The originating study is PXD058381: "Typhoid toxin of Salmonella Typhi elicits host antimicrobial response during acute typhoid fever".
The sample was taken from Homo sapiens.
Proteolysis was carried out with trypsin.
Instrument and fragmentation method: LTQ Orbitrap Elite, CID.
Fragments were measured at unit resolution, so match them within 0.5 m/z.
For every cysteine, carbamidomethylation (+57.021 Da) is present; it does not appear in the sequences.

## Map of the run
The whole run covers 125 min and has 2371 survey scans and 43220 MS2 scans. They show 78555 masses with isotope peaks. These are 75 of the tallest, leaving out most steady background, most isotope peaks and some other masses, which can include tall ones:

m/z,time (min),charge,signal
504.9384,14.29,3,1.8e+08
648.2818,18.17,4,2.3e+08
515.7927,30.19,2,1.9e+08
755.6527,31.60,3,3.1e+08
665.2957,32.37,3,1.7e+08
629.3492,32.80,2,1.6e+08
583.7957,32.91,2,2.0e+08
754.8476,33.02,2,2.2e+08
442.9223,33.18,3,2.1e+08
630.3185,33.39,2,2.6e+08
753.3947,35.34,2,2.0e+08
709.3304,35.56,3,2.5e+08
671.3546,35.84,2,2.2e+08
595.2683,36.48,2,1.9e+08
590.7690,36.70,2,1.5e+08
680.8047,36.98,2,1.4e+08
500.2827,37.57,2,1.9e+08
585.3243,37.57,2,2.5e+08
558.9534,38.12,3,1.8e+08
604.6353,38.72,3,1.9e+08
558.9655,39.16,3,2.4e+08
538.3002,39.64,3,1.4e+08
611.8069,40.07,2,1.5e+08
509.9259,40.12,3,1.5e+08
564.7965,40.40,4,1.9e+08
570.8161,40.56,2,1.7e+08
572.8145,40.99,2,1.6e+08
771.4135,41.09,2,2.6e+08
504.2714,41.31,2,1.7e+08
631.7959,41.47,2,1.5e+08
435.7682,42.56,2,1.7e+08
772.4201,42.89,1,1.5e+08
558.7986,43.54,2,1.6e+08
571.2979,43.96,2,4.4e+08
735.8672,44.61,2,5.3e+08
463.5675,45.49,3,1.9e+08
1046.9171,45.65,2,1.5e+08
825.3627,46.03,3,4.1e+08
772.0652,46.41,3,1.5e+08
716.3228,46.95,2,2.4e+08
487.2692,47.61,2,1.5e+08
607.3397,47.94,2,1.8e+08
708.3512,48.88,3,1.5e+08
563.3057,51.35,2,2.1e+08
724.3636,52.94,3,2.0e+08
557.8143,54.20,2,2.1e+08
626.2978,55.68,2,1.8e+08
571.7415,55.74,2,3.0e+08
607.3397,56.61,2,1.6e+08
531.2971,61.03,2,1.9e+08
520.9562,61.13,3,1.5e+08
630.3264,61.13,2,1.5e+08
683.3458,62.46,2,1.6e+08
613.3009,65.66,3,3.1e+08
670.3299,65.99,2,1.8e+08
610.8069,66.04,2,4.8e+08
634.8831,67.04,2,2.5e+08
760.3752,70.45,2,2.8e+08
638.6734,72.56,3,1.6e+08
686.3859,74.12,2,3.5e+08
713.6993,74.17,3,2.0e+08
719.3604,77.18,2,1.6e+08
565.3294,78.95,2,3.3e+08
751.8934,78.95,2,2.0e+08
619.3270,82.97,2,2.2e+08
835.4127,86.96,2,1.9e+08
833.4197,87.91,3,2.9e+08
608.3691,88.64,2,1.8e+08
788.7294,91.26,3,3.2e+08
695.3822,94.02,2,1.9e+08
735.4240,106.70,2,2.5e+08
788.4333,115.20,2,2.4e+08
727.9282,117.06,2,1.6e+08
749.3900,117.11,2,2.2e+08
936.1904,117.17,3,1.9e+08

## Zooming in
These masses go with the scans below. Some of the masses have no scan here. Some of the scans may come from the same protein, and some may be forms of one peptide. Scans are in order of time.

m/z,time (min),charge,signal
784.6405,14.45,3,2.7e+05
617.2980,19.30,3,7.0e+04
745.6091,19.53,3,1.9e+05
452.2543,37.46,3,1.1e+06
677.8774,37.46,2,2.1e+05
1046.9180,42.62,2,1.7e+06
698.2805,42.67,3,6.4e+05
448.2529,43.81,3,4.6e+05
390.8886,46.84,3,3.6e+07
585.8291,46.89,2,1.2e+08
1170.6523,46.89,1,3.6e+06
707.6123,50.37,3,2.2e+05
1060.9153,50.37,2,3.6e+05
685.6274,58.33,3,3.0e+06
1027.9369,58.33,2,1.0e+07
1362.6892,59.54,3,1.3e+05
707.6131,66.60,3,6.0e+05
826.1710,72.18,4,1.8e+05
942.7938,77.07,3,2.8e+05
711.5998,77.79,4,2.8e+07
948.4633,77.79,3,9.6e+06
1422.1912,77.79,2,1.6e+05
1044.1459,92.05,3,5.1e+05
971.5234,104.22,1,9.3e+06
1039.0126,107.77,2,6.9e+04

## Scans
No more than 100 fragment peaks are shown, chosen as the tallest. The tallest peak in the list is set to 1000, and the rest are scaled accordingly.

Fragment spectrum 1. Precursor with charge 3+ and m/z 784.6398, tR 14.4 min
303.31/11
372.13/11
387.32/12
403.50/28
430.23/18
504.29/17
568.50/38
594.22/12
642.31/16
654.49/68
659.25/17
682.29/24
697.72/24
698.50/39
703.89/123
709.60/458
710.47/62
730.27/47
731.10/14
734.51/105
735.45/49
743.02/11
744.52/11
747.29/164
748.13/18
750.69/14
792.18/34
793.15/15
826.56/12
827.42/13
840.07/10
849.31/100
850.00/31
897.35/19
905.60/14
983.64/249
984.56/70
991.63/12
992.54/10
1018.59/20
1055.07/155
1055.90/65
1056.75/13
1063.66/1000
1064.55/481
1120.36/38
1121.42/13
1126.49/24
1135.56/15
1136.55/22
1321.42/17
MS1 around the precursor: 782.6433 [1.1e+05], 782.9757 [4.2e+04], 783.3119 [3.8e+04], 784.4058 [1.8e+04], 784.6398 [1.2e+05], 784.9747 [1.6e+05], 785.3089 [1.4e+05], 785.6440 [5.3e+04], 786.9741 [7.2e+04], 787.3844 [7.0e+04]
Peptide: LLCNGDN[Ammonia-loss]DCGDQSDEANCRR, 0.50 / LLCN[Ammonia-loss]GDNDCGDQSDEANCRR, 0.25
From: Complement component C8 beta chain (C8B, P07358), if the peptide is right
Ion assignments, assuming the first:
- 403.50: y6++
- 568.50: y9++
- 654.49: y11++
- 709.60: y18+++
- 734.51: y12++
- 747.29: y19+++
- 792.18: y13++
- 983.64: y17++
- 1063.66: y18++
- 1120.36: y19++

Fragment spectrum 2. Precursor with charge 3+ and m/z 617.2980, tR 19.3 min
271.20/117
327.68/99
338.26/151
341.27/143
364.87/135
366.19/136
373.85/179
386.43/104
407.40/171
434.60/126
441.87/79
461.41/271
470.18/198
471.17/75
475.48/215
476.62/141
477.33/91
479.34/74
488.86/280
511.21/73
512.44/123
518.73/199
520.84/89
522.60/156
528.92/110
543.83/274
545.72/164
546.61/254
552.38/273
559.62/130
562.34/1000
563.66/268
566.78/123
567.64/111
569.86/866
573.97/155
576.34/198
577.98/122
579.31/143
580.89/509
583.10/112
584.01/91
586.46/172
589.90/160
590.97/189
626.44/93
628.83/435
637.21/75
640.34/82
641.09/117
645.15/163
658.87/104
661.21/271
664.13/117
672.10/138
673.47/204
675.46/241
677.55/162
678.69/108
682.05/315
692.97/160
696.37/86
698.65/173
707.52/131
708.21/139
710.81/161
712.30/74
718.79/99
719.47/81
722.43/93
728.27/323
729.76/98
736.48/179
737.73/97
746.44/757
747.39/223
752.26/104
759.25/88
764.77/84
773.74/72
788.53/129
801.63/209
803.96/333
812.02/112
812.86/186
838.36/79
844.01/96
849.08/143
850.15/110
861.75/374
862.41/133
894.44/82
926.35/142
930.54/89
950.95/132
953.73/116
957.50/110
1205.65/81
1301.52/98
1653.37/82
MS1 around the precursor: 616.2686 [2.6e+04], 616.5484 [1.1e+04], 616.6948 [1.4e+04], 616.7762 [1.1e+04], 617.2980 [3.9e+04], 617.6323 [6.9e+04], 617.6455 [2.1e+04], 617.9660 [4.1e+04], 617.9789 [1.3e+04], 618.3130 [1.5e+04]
Peptide: DS[Formyl]QEEEKTEALTSAKR, 0.40 / [Formyl]-DSQEEEKTEALTSAKR, 0.30
From: Gelsolin (GSN, P06396), if the peptide is right
Ion assignments, assuming the first:
- 338.26: y6++
- 373.85: y7++ or b6++
- 461.41: y4
- 470.18: b4-H2O
- 479.34: b8-H2O++
- 543.83: b9-H2O++ or y10-H2O++
- 562.34: y5
- 579.31: b10-H2O++ or y15+++
- 645.15: b11++
- 675.46: y6
- 682.05: y12++
- 728.27: b6-H2O
- 746.44: y7 or y13++
- 838.36: b15++

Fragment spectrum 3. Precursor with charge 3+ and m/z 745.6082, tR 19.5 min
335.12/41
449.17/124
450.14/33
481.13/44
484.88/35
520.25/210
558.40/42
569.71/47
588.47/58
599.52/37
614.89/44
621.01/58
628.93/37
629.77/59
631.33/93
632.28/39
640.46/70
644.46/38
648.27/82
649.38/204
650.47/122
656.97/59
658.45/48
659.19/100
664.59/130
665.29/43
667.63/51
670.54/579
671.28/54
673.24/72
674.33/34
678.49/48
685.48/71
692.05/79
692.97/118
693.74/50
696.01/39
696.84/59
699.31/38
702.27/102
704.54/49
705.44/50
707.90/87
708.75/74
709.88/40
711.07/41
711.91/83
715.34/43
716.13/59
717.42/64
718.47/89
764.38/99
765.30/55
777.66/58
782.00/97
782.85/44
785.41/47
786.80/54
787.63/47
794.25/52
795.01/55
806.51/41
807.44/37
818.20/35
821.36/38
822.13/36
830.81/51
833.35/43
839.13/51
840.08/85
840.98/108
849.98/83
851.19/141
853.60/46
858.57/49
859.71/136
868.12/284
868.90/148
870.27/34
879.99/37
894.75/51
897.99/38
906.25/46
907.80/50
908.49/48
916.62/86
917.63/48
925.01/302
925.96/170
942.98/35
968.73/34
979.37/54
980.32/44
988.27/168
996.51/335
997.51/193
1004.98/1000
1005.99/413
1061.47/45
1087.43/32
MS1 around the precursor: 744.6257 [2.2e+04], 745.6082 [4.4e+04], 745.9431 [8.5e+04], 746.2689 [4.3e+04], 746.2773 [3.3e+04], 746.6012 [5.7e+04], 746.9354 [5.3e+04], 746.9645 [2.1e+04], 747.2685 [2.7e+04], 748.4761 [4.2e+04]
Peptide: LLCNGDNDCGDQSDEANCR, carrying a sodium ion in place of a proton (+21.982 Da) at an undetermined site, 0.90
From: Complement component C8 beta chain (C8B, P07358)
Ion assignments:
- 335.12: y2
- 449.17: y3
- 450.14: y3 13C
- 520.25: y4
- 558.40: b5
- 631.33: y5-H2O
- 649.38: y5
- 673.24: b6
- 674.33: b6 13C
- 692.97: b12++
- 764.38: y6
- 765.30: y6 13C
- 782.00: y13++
- 851.19: y7
- 868.12: y15++
- 925.01: y16++
- 979.37: y8
- 1004.98: y17++

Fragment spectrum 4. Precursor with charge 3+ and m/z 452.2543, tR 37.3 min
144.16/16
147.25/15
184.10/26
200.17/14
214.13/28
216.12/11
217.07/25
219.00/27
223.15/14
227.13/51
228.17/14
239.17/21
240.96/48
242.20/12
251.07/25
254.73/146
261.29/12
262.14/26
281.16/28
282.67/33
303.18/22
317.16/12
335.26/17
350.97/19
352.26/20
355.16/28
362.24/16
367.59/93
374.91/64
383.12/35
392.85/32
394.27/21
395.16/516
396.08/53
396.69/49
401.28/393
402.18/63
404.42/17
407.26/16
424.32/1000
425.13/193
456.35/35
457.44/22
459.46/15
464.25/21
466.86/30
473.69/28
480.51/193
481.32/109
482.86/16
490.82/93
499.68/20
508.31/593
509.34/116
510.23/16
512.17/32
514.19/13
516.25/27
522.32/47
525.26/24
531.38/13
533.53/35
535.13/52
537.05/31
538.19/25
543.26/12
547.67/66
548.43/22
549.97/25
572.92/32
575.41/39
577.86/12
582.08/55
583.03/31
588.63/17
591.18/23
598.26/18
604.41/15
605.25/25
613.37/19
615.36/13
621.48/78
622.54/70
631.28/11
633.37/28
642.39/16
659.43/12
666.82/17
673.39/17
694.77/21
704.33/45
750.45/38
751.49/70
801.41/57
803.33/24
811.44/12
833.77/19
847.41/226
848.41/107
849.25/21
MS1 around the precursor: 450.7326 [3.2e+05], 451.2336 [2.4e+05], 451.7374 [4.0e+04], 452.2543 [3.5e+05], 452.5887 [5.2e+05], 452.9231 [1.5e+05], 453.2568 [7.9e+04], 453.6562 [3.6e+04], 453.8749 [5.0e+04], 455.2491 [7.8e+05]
Peptide: RTHLPEVFLS[Formyl]K, 0.90
From: Vitamin D-binding protein (GC, P02774)
Ion assignments:
- 254.73: b4++
- 262.14: y2
- 367.59: b6++
- 395.16: b3
- 396.08: b3 13C
- 424.32: y7++
- 480.51: y8++
- 490.82: b8++
- 508.31: b4
- 509.34: b4 13C
- 522.32: y4
- 750.45: y6
- 847.41: y7
- 848.41: y7 13C

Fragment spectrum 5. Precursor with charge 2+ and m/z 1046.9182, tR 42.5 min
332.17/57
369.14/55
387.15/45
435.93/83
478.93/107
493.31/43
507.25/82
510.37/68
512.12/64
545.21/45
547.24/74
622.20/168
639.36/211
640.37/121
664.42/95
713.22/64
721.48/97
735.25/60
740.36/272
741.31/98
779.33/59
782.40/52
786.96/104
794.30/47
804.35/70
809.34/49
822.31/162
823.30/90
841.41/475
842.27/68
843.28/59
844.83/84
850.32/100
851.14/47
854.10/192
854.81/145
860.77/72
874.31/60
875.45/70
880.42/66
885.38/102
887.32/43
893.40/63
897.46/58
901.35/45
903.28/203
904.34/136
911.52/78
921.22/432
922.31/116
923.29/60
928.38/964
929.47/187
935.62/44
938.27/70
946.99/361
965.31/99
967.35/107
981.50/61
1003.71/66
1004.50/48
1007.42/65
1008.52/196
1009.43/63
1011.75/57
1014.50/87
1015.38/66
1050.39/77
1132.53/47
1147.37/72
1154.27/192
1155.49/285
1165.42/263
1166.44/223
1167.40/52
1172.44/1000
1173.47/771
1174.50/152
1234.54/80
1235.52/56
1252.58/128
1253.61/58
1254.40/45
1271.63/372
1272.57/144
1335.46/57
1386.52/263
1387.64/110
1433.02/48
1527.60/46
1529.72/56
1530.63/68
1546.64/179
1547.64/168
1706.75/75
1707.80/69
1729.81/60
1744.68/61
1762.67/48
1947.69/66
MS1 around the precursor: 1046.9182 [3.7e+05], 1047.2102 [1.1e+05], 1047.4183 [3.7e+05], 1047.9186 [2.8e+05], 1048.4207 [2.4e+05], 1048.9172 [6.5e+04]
Peptide: SLGECCDVEDSTTCFNAK, 0.99
From: Vitamin D-binding protein (GC, P02774)
Ion assignments:
- 332.17: y3
- 369.14: b4-H2O
- 387.15: b4
- 547.24: b5
- 622.20: y5-NH3
- 639.36: y5
- 740.36: y6
- 741.31: y6 13C
- 794.30: a7
- 804.35: b7-H2O
- 822.31: b7
- 823.30: b7 13C
- 841.41: y7
- 842.27: y7 13C
- 844.83: y14-H2O++
- 854.10: y14++
- 893.40: a8
- 903.28: b8-H2O
- 904.34: b8-H2O 13C
- 911.52: y8-NH3
- 921.22: b8
- 922.31: b8 13C
- 928.38: y8
- 929.47: y8 13C
- 946.99: y16++
- 1050.39: b9
- 1147.37: b10-H2O
- 1155.49: y10-NH3
- 1165.42: b10
- 1166.44: b10 13C
- 1172.44: y10
- 1173.47: y10 13C
- 1234.54: b11-H2O
- 1235.52: b11-H2O 13C
- 1252.58: b11
- 1271.63: y11
- 1272.57: y11 13C
- 1335.46: b12-H2O
- 1386.52: y12
- 1387.64: y12 13C
- 1529.72: y13-NH3
- 1546.64: y13
- 1547.64: y13 13C
- 1706.75: y14
- 1707.80: y14 13C

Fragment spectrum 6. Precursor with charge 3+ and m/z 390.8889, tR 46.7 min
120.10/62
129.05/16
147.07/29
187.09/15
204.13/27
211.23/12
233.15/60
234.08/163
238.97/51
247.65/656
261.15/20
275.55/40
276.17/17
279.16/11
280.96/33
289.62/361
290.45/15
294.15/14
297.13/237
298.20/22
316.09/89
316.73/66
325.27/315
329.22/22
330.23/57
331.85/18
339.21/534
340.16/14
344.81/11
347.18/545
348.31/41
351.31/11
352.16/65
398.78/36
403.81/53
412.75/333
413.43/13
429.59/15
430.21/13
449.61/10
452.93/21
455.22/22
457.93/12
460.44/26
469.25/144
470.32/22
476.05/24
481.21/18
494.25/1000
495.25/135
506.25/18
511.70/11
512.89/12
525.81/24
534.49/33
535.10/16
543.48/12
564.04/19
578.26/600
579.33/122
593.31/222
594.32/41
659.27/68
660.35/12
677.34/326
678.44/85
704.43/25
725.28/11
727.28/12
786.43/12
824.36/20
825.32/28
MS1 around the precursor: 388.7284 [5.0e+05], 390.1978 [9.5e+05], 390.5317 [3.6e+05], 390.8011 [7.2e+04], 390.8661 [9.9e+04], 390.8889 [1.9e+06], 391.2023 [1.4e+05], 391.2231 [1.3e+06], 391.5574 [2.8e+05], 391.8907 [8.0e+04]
Peptide: THLPEVFLSK, 0.99
From: Vitamin D-binding protein (GC, P02774)
Ion assignments:
- 147.07: y1
- 234.08: y2
- 238.97: b2
- 247.65: y4++
- 289.62: b5++
- 297.13: y5++
- 329.22: y3-H2O
- 339.21: b6++
- 347.18: y3
- 352.16: b3
- 412.75: b7++
- 469.25: b8++
- 494.25: y4
- 495.25: y4 13C
- 578.26: b5
- 579.33: b5 13C
- 593.31: y5
- 594.32: y5 13C
- 659.27: b6-H2O
- 660.35: b6-H2O 13C
- 677.34: b6
- 678.44: b6 13C
- 824.36: b7

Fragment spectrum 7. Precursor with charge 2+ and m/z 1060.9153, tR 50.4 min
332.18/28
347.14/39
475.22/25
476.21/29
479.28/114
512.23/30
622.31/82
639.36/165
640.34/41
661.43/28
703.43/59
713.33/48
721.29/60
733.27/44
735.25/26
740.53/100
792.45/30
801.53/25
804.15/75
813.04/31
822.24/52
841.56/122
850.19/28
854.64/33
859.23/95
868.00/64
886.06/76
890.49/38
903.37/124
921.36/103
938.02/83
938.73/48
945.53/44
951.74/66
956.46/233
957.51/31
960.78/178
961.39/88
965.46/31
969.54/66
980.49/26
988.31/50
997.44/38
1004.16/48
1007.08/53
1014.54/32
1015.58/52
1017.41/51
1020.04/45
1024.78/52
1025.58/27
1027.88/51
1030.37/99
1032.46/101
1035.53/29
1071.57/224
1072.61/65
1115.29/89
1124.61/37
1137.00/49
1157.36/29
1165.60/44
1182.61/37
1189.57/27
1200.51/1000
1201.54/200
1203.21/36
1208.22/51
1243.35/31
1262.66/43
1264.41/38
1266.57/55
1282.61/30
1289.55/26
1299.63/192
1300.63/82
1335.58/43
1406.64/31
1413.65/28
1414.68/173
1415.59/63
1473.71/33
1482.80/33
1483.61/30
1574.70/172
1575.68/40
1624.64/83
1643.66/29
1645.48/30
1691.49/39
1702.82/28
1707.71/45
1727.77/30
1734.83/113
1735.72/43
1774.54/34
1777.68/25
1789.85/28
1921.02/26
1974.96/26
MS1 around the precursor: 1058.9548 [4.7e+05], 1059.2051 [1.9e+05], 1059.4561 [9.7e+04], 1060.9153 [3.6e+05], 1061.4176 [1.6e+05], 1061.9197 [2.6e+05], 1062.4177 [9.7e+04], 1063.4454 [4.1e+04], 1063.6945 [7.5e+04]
Compared with scan 5, this peptide measures about 27.99 Da heavier. Recurring here: that scan's b7, b8, b10, y3, y5, y6 and y7. Moved by the same mass: that scan's y8 to 956.46, y10 to 1200.51, y11 to 1299.63, y12 to 1414.68, y13 to 1574.70.
Peptide: SLGECCDVEDS[Formyl]TTCFNAK, 0.85
From: Vitamin D-binding protein (GC, P02774)
Ion assignments:
- 332.18: y3
- 479.28: y4
- 622.31: y5-NH3
- 639.36: y5
- 640.34: y5 13C
- 740.53: y6
- 822.24: b7
- 841.56: y7
- 868.00: y14++
- 903.37: b8-H2O
- 921.36: b8
- 956.46: y8
- 957.51: y8 13C
- 960.78: y16++
- 1032.46: b9-H2O
- 1071.57: y9
- 1072.61: y9 13C
- 1165.60: b10
- 1182.61: y10-H2O
- 1200.51: y10
- 1201.54: y10 13C
- 1282.61: y11-NH3
- 1299.63: y11
- 1300.63: y11 13C
- 1414.68: y12
- 1415.59: y12 13C
- 1482.80: b13
- 1483.61: b13 13C
- 1574.70: y13
- 1575.68: y13 13C
- 1624.64: b14-H2O
- 1734.83: y14
- 1735.72: y14 13C
- 1789.85: b15
- 1974.96: b17

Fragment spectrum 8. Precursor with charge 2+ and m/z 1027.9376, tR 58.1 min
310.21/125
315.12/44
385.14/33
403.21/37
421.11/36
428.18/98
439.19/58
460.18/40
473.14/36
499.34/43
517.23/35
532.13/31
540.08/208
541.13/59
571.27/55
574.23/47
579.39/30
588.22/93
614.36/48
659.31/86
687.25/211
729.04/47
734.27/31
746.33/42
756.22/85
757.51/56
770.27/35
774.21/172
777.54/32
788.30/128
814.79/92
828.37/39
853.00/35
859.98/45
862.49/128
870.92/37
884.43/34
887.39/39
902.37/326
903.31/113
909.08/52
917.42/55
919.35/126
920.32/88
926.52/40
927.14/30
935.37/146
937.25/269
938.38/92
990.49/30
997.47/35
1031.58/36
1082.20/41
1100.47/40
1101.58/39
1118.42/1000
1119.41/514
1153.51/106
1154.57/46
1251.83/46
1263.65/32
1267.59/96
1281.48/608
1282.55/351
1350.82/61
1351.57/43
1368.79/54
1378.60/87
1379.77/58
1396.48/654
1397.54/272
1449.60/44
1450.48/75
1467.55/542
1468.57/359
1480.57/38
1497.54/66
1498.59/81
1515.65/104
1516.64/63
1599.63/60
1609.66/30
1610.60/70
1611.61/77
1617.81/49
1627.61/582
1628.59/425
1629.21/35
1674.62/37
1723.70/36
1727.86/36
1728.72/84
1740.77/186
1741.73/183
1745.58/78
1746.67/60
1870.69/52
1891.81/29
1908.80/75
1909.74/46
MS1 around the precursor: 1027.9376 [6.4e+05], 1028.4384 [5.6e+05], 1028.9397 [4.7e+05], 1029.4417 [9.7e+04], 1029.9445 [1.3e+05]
Peptide: GQELCADYSENTFTEYK, 0.99
From: Vitamin D-binding protein (GC, P02774)
Ion assignments:
- 310.21: y2
- 315.12: b3
- 421.11: y3-H2O
- 428.18: b4
- 439.19: y3
- 540.08: y4
- 541.13: y4 13C
- 571.27: b5-NH3
- 588.22: b5
- 659.31: b6
- 687.25: y5
- 734.27: y12++
- 746.33: a7
- 756.22: b7-H2O
- 770.27: y6-H2O
- 774.21: b7
- 788.30: y6
- 814.79: y13++
- 870.92: y14++
- 884.43: y7-H2O
- 902.37: y7
- 903.31: y7 13C
- 919.35: b8-H2O
- 920.32: b8-H2O 13C
- 935.37: y15++
- 937.25: b8
- 938.38: b8 13C
- 1100.47: y9-H2O
- 1118.42: y9
- 1119.41: y9 13C
- 1153.51: b10
- 1154.57: b10 13C
- 1267.59: b11
- 1281.48: y10
- 1282.55: y10 13C
- 1378.60: y11-H2O
- 1379.77: y11-H2O 13C
- 1396.48: y11
- 1397.54: y11 13C
- 1449.60: y12-H2O
- 1450.48: y12-NH3
- 1467.55: y12
- 1468.57: y12 13C
- 1497.54: b13-H2O
- 1498.59: b13-NH3
- 1515.65: b13
- 1516.64: b13 13C
- 1599.63: b14-NH3
- 1609.66: y13-H2O
- 1610.60: y13-NH3
- 1611.61: y13-NH3 13C
- 1627.61: y13
- 1628.59: y13 13C
- 1723.70: y14-NH3
- 1728.72: b15-NH3
- 1740.77: y14
- 1741.73: y14 13C
- 1745.58: b15
- 1746.67: b15 13C
- 1891.81: b16-NH3
- 1908.80: b16
- 1909.74: b16 13C

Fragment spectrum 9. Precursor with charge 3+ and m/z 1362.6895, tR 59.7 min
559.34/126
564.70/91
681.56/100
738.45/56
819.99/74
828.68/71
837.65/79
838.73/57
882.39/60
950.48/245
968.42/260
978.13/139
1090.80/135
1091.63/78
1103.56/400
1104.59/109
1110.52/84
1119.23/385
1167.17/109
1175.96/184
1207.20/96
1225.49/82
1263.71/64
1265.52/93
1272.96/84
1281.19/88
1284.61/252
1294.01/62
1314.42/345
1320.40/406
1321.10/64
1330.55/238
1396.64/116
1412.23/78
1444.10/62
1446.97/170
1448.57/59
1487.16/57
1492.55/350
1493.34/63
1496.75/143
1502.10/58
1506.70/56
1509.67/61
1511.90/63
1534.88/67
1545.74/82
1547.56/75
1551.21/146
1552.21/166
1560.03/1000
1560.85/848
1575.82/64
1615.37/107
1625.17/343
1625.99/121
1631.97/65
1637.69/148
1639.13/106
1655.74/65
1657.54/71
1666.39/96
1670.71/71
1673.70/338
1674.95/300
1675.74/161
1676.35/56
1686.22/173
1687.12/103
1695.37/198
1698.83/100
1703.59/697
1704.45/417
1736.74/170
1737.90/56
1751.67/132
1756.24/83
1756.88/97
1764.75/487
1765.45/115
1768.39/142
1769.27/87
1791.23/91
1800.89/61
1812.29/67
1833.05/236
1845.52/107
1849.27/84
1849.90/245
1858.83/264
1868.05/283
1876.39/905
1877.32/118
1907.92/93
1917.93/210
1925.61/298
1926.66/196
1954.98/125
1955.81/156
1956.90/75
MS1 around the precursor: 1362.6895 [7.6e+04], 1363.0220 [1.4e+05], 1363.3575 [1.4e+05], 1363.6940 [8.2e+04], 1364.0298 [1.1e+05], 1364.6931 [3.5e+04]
Peptide: VHVSEEGTEPEAMLQVLGPKPALPAGTEDTAKEDAANRK, 0.99
From: Gelsolin (GSN, P06396)
Ion assignments:
- 559.34: y5
- 738.45: b7
- 950.48: b9-H2O
- 968.42: b9
- 978.13: y19++
- 1090.80: y21++
- 1103.56: y10
- 1104.59: y10 13C
- 1119.23: y22++
- 1175.96: y23++
- 1207.20: b23++
- 1225.49: y24++
- 1265.52: b12
- 1314.42: b38+++
- 1330.55: y12-NH3
- 1396.64: b13
- 1446.97: y28++
- 1448.57: y13
- 1492.55: b29++
- 1509.67: b14
- 1560.03: y30++
- 1637.69: b15
- 1655.74: y16-H2O
- 1673.70: y16
- 1703.59: y33++
- 1736.74: b16
- 1737.90: b16 13C
- 1764.75: b34++
- 1768.39: y34++
- 1849.90: b17
- 1876.39: y36++
- 1925.61: y37++
- 1954.98: y19
- 1955.81: y19 13C

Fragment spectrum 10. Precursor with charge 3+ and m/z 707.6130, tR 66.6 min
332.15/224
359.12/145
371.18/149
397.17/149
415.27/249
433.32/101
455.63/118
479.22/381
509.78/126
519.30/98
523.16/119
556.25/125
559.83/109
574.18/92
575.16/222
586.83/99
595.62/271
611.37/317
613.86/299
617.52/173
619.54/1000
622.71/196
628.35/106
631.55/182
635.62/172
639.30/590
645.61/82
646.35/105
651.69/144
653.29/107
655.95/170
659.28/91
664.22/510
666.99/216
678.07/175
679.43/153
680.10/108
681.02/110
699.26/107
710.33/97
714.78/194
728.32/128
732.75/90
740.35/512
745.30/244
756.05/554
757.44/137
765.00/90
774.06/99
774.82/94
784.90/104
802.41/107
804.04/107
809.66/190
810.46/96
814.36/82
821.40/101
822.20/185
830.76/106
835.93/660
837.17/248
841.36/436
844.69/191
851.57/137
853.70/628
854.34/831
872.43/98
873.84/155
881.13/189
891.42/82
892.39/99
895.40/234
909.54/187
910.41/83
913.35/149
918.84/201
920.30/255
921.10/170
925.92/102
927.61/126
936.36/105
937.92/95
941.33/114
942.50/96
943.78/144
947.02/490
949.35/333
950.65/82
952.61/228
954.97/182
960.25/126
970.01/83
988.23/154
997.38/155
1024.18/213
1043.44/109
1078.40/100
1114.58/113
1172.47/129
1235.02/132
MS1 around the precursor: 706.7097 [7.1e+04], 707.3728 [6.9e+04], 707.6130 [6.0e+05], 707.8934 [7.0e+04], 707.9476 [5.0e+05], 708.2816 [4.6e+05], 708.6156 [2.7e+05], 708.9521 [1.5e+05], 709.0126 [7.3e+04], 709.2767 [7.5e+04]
Same neutral mass as scan 7, in a different charge state, but 16 min later. A modification may sit on another residue here, which would move the fragments between the two sites. The peaks in common include that scan's y3, y4, y5, y6 and y7.
Peptide: [Formyl]-SLGECCDVEDSTTCFNAK, 0.60 / S[Formyl]LGECCDVEDSTTCFNAK, 0.25
From: Vitamin D-binding protein (GC, P02774)
Ion assignments, assuming the first:
- 332.15: y3
- 397.17: b4-H2O
- 415.27: b4
- 479.22: y4
- 575.16: b5
- 586.83: y10++
- 639.30: y5
- 740.35: y6
- 774.06: y13++
- 841.36: y7
- 853.70: y14++
- 895.40: b15++
- 947.02: y16++
- 949.35: b8
- 952.61: b16++
- 1043.44: y9
- 1078.40: b9
- 1172.47: y10

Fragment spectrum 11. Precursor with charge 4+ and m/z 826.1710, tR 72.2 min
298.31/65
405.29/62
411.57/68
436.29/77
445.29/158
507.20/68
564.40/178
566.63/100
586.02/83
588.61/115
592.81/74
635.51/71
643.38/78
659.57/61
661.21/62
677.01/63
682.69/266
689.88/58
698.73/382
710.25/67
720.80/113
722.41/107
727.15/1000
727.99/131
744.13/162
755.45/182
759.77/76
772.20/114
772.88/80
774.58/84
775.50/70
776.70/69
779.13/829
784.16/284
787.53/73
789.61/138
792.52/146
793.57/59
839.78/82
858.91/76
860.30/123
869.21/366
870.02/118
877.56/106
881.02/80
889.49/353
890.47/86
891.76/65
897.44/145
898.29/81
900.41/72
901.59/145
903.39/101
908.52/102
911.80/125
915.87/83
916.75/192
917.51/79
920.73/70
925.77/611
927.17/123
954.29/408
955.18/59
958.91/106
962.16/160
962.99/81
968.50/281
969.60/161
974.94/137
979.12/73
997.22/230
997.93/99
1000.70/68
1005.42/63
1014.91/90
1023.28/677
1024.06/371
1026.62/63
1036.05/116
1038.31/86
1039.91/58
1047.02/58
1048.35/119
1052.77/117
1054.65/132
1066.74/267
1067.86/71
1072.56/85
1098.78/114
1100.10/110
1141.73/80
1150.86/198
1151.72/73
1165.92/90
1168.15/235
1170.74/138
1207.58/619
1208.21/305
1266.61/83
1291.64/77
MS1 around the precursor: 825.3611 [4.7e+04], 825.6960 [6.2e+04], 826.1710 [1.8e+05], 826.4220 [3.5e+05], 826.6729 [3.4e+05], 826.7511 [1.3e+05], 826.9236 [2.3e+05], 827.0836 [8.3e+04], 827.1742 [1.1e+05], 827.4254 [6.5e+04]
Compared with scan 9, this peptide measures about 784.39 Da lighter. Recurring here: scan 9's b9 and b23++. Shifted by that mass, divided by the ion's charge: that scan's b38+++ to 1052.77 (b31+++ here), y16 to 889.49 (y9 here), y19 to 1170.74 (y12 here), y19++ to 586.02 (y12++ here), y22++ to 727.15 (y15++ here).
Peptide: VHVSEEGTEPEAMLQVLGPKPALPAGTEDTAK, 0.99
From: Gelsolin (GSN, P06396)
Ion assignments:
- 405.29: b4-H2O
- 445.29: y9++
- 586.02: y12++
- 698.73: b13++ or y14++
- 727.15: y15++
- 755.45: b14++
- 779.13: y23+++
- 792.52: y8
- 793.57: y8 13C
- 869.21: b16++
- 889.49: y9
- 890.47: y9 13C
- 897.44: y18++
- 925.77: b17++
- 954.29: b18++
- 968.50: b9
- 969.60: b9 13C
- 1052.77: b31+++
- 1054.65: y21++
- 1066.74: b20++
- 1150.86: b22++
- 1170.74: y12
- 1207.58: b23++

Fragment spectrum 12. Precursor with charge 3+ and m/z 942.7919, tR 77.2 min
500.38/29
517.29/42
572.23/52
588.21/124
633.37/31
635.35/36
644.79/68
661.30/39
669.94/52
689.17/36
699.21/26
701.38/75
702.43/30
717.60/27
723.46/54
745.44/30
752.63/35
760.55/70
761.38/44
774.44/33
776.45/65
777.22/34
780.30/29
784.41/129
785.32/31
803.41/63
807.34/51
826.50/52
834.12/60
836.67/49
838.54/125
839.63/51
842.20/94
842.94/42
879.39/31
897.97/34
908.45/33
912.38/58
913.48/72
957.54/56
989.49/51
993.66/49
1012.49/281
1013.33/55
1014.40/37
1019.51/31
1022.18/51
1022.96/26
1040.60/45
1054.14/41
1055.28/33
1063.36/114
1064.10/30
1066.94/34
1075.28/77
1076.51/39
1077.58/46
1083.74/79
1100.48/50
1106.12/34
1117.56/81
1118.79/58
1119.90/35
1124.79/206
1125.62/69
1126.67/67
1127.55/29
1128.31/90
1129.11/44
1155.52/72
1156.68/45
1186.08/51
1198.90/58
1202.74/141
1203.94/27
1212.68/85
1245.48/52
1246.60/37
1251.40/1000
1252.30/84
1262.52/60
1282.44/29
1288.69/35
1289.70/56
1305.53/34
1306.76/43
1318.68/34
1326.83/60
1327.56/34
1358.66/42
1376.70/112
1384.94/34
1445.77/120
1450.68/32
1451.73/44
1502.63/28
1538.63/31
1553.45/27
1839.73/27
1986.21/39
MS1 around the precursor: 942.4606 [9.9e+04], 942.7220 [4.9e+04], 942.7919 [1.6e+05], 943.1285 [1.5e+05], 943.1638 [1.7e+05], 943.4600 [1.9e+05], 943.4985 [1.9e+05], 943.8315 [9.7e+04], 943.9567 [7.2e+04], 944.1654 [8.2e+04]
Peptide: unknown

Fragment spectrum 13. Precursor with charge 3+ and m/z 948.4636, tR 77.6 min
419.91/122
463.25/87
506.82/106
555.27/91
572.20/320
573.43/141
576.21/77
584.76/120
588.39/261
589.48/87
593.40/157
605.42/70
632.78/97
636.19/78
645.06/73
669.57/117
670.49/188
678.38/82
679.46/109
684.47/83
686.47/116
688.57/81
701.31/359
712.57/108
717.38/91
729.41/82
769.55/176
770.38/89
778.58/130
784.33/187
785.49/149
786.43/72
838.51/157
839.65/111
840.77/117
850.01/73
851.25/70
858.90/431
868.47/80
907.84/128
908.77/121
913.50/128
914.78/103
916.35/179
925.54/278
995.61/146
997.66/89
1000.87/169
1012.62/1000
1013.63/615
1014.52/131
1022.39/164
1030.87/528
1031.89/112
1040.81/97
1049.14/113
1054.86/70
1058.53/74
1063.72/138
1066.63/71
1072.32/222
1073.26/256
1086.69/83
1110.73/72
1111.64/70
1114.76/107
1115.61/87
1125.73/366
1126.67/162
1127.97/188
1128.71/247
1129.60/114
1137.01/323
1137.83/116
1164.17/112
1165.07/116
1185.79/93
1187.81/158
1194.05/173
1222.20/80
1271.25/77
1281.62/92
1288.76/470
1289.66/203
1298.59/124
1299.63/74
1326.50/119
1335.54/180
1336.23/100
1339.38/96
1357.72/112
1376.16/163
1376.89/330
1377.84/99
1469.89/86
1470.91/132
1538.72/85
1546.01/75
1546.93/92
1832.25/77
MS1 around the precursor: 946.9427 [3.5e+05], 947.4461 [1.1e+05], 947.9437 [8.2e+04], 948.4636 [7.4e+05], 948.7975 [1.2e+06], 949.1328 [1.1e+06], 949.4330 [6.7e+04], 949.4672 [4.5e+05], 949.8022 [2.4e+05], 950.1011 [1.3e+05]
Peptide: NWRDPDQTDGLGLSYLSSHIANVER, 0.99
From: Gelsolin (GSN, P06396)
Ion assignments:
- 419.91: y7++
- 555.27: b4-NH3
- 572.20: b4
- 588.39: y5
- 589.48: y5 13C
- 593.40: b10++
- 669.57: b5 or b12-H2O++
- 678.38: b12++
- 684.47: y6-NH3
- 688.57: y12++
- 701.31: y6
- 769.55: b14-H2O++
- 778.58: b14++
- 784.33: b6
- 838.51: y7
- 858.90: y16++
- 916.35: y17++ or b16++
- 925.54: y8
- 995.61: y9-NH3 or b8-H2O
- 1012.62: y9
- 1013.63: y9 13C
- 1030.87: y19++
- 1072.32: b19++
- 1110.73: b9-H2O
- 1125.73: y10
- 1126.67: y10 13C
- 1128.71: b20++ or b9
- 1137.01: y21++
- 1164.17: b21++
- 1194.05: y22++
- 1281.62: b11-NH3
- 1288.76: y11
- 1289.66: y11 13C
- 1298.59: b11
- 1299.63: b11 13C
- 1335.54: b24++
- 1546.01: y14

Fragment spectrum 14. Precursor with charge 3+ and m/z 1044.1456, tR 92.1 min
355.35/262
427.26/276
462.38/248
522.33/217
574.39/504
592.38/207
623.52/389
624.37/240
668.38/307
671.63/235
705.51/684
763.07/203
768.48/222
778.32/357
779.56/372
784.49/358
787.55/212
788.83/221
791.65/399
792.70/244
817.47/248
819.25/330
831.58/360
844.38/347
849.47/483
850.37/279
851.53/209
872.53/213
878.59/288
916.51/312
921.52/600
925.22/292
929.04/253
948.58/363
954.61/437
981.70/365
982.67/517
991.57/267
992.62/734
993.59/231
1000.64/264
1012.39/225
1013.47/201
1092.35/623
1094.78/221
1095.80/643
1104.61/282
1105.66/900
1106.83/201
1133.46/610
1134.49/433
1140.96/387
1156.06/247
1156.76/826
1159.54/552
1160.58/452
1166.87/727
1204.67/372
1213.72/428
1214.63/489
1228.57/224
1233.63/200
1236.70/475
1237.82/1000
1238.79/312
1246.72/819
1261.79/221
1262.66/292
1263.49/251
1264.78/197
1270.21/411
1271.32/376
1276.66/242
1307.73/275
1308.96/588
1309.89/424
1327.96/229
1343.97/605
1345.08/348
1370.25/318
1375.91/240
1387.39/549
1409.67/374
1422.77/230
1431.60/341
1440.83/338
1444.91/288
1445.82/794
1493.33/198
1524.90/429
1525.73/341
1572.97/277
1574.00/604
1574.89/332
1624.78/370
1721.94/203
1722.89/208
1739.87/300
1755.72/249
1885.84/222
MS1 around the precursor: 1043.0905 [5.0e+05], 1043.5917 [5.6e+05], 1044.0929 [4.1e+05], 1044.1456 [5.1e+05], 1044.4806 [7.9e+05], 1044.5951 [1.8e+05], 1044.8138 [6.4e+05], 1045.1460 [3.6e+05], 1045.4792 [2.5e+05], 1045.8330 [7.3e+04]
Peptide: [Formyl]-ELSSFIDKGQELCADYSENTFTEYKK, 0.75 / ELS[Formyl]SFIDKGQELCADYSENTFTEYKK, 0.10
From: Vitamin D-binding protein (GC, P02774)
Ion assignments, assuming the first:
- 427.26: b4-H2O
- 592.38: b5
- 668.38: y5
- 705.51: b6 or y11++
- 763.07: y12++
- 768.48: b13++
- 878.59: y14++
- 916.51: y7
- 925.22: y23+++
- 948.58: b8
- 1092.35: y18++
- 1133.46: b10
- 1134.49: b10 13C
- 1156.06: y19++
- 1159.54: y9
- 1160.58: y9 13C
- 1213.72: y20++
- 1228.57: y10-H2O
- 1246.72: y10
- 1262.66: b11
- 1263.49: b11 13C
- 1270.21: y21++
- 1343.97: y22++
- 1375.91: b12
- 1387.39: y23++
- 1409.67: y11
- 1524.90: y12
- 1525.73: y12 13C
- 1721.94: b15
- 1722.89: b15 13C
- 1755.72: y14

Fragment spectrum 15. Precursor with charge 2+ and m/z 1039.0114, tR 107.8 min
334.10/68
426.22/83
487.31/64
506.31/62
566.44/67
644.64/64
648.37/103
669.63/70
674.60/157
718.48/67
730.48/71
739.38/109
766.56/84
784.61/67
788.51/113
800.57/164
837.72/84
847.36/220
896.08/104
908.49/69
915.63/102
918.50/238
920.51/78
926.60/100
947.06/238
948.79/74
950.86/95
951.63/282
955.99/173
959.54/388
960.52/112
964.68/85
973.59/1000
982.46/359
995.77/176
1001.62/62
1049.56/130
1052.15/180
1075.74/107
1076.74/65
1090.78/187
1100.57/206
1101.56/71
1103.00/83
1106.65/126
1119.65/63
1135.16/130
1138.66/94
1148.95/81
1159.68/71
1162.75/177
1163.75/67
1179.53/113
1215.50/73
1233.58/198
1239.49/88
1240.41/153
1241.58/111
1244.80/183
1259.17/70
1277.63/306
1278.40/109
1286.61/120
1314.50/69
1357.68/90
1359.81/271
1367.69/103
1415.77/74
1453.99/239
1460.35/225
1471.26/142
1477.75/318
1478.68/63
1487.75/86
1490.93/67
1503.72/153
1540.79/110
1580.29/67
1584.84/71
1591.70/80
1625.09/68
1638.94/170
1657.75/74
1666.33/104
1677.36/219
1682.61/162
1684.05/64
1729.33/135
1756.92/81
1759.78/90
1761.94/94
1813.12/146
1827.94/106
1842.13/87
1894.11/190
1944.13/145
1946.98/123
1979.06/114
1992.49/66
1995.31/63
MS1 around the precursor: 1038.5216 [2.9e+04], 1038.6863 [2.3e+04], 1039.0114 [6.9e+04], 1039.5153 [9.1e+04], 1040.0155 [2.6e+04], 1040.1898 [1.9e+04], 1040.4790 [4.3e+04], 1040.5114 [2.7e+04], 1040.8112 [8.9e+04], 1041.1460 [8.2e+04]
Peptide: SPPLYCDSEIDAELKNIL, 0.99
From: Vitamin D-binding protein (GC, P02774)
Ion assignments:
- 487.31: y4
- 718.48: b6
- 800.57: y7
- 915.63: y8
- 920.51: b8
- 947.06: y16++
- 973.59: b17++
- 995.77: y17++
- 1049.56: b9
- 1162.75: b10
- 1163.75: b10 13C
- 1244.80: y11
- 1277.63: b11
- 1359.81: y12
- 1477.75: b13
- 1478.68: b13 13C

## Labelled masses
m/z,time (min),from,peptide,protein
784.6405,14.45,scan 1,LLCNGDN[Ammonia-loss]DCGDQSDEANCRR (only a guess),"C8B, if the peptide is right"
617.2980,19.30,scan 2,DS[Formyl]QEEEKTEALTSAKR (only a guess),"GSN, if the peptide is right"
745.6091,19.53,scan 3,LLCNGDNDCGDQSDEANCR with a sodium ion in place of a proton (+21.982 Da); the site is not settled,C8B
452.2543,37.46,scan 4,RTHLPEVFLS[Formyl]K,GC
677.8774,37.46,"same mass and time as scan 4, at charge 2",RTHLPEVFLS[Formyl]K,GC
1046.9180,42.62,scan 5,SLGECCDVEDSTTCFNAK,GC
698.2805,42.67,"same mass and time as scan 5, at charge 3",SLGECCDVEDSTTCFNAK,GC
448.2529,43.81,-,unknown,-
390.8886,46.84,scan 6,THLPEVFLSK,GC
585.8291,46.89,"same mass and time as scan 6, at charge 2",THLPEVFLSK,GC
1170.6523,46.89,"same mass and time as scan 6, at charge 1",THLPEVFLSK,GC
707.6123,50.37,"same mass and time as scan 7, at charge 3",SLGECCDVEDS[Formyl]TTCFNAK,GC
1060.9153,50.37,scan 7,SLGECCDVEDS[Formyl]TTCFNAK,GC
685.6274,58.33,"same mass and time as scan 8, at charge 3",GQELCADYSENTFTEYK,GC
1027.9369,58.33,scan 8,GQELCADYSENTFTEYK,GC
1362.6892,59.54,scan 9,VHVSEEGTEPEAMLQVLGPKPALPAGTEDTAKEDAANRK,GSN
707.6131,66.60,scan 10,[Formyl]-SLGECCDVEDSTTCFNAK (site uncertain),GC
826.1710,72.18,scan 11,VHVSEEGTEPEAMLQVLGPKPALPAGTEDTAK,GSN
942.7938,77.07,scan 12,unknown,-
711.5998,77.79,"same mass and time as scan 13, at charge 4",NWRDPDQTDGLGLSYLSSHIANVER,GSN
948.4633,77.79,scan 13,NWRDPDQTDGLGLSYLSSHIANVER,GSN
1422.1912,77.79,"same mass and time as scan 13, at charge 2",NWRDPDQTDGLGLSYLSSHIANVER,GSN
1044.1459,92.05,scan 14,[Formyl]-ELSSFIDKGQELCADYSENTFTEYKK (site uncertain),GC
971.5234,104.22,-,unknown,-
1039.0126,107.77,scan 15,SPPLYCDSEIDAELKNIL,GC

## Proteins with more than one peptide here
- Scans 4, 5, 6, 7, 8, 10, 14 and 15: 6 peptides of Vitamin D-binding protein (GC, P02774). These scans cover residues 353-363, 371-388, 395-420 and 457-474 of its 474 residues.
- Scans 9, 11 and 13: 3 peptides of Gelsolin (GSN, P06396). These scans cover residues 258-296 and 395-419 of its 782 residues. Scan 2 may belong here too.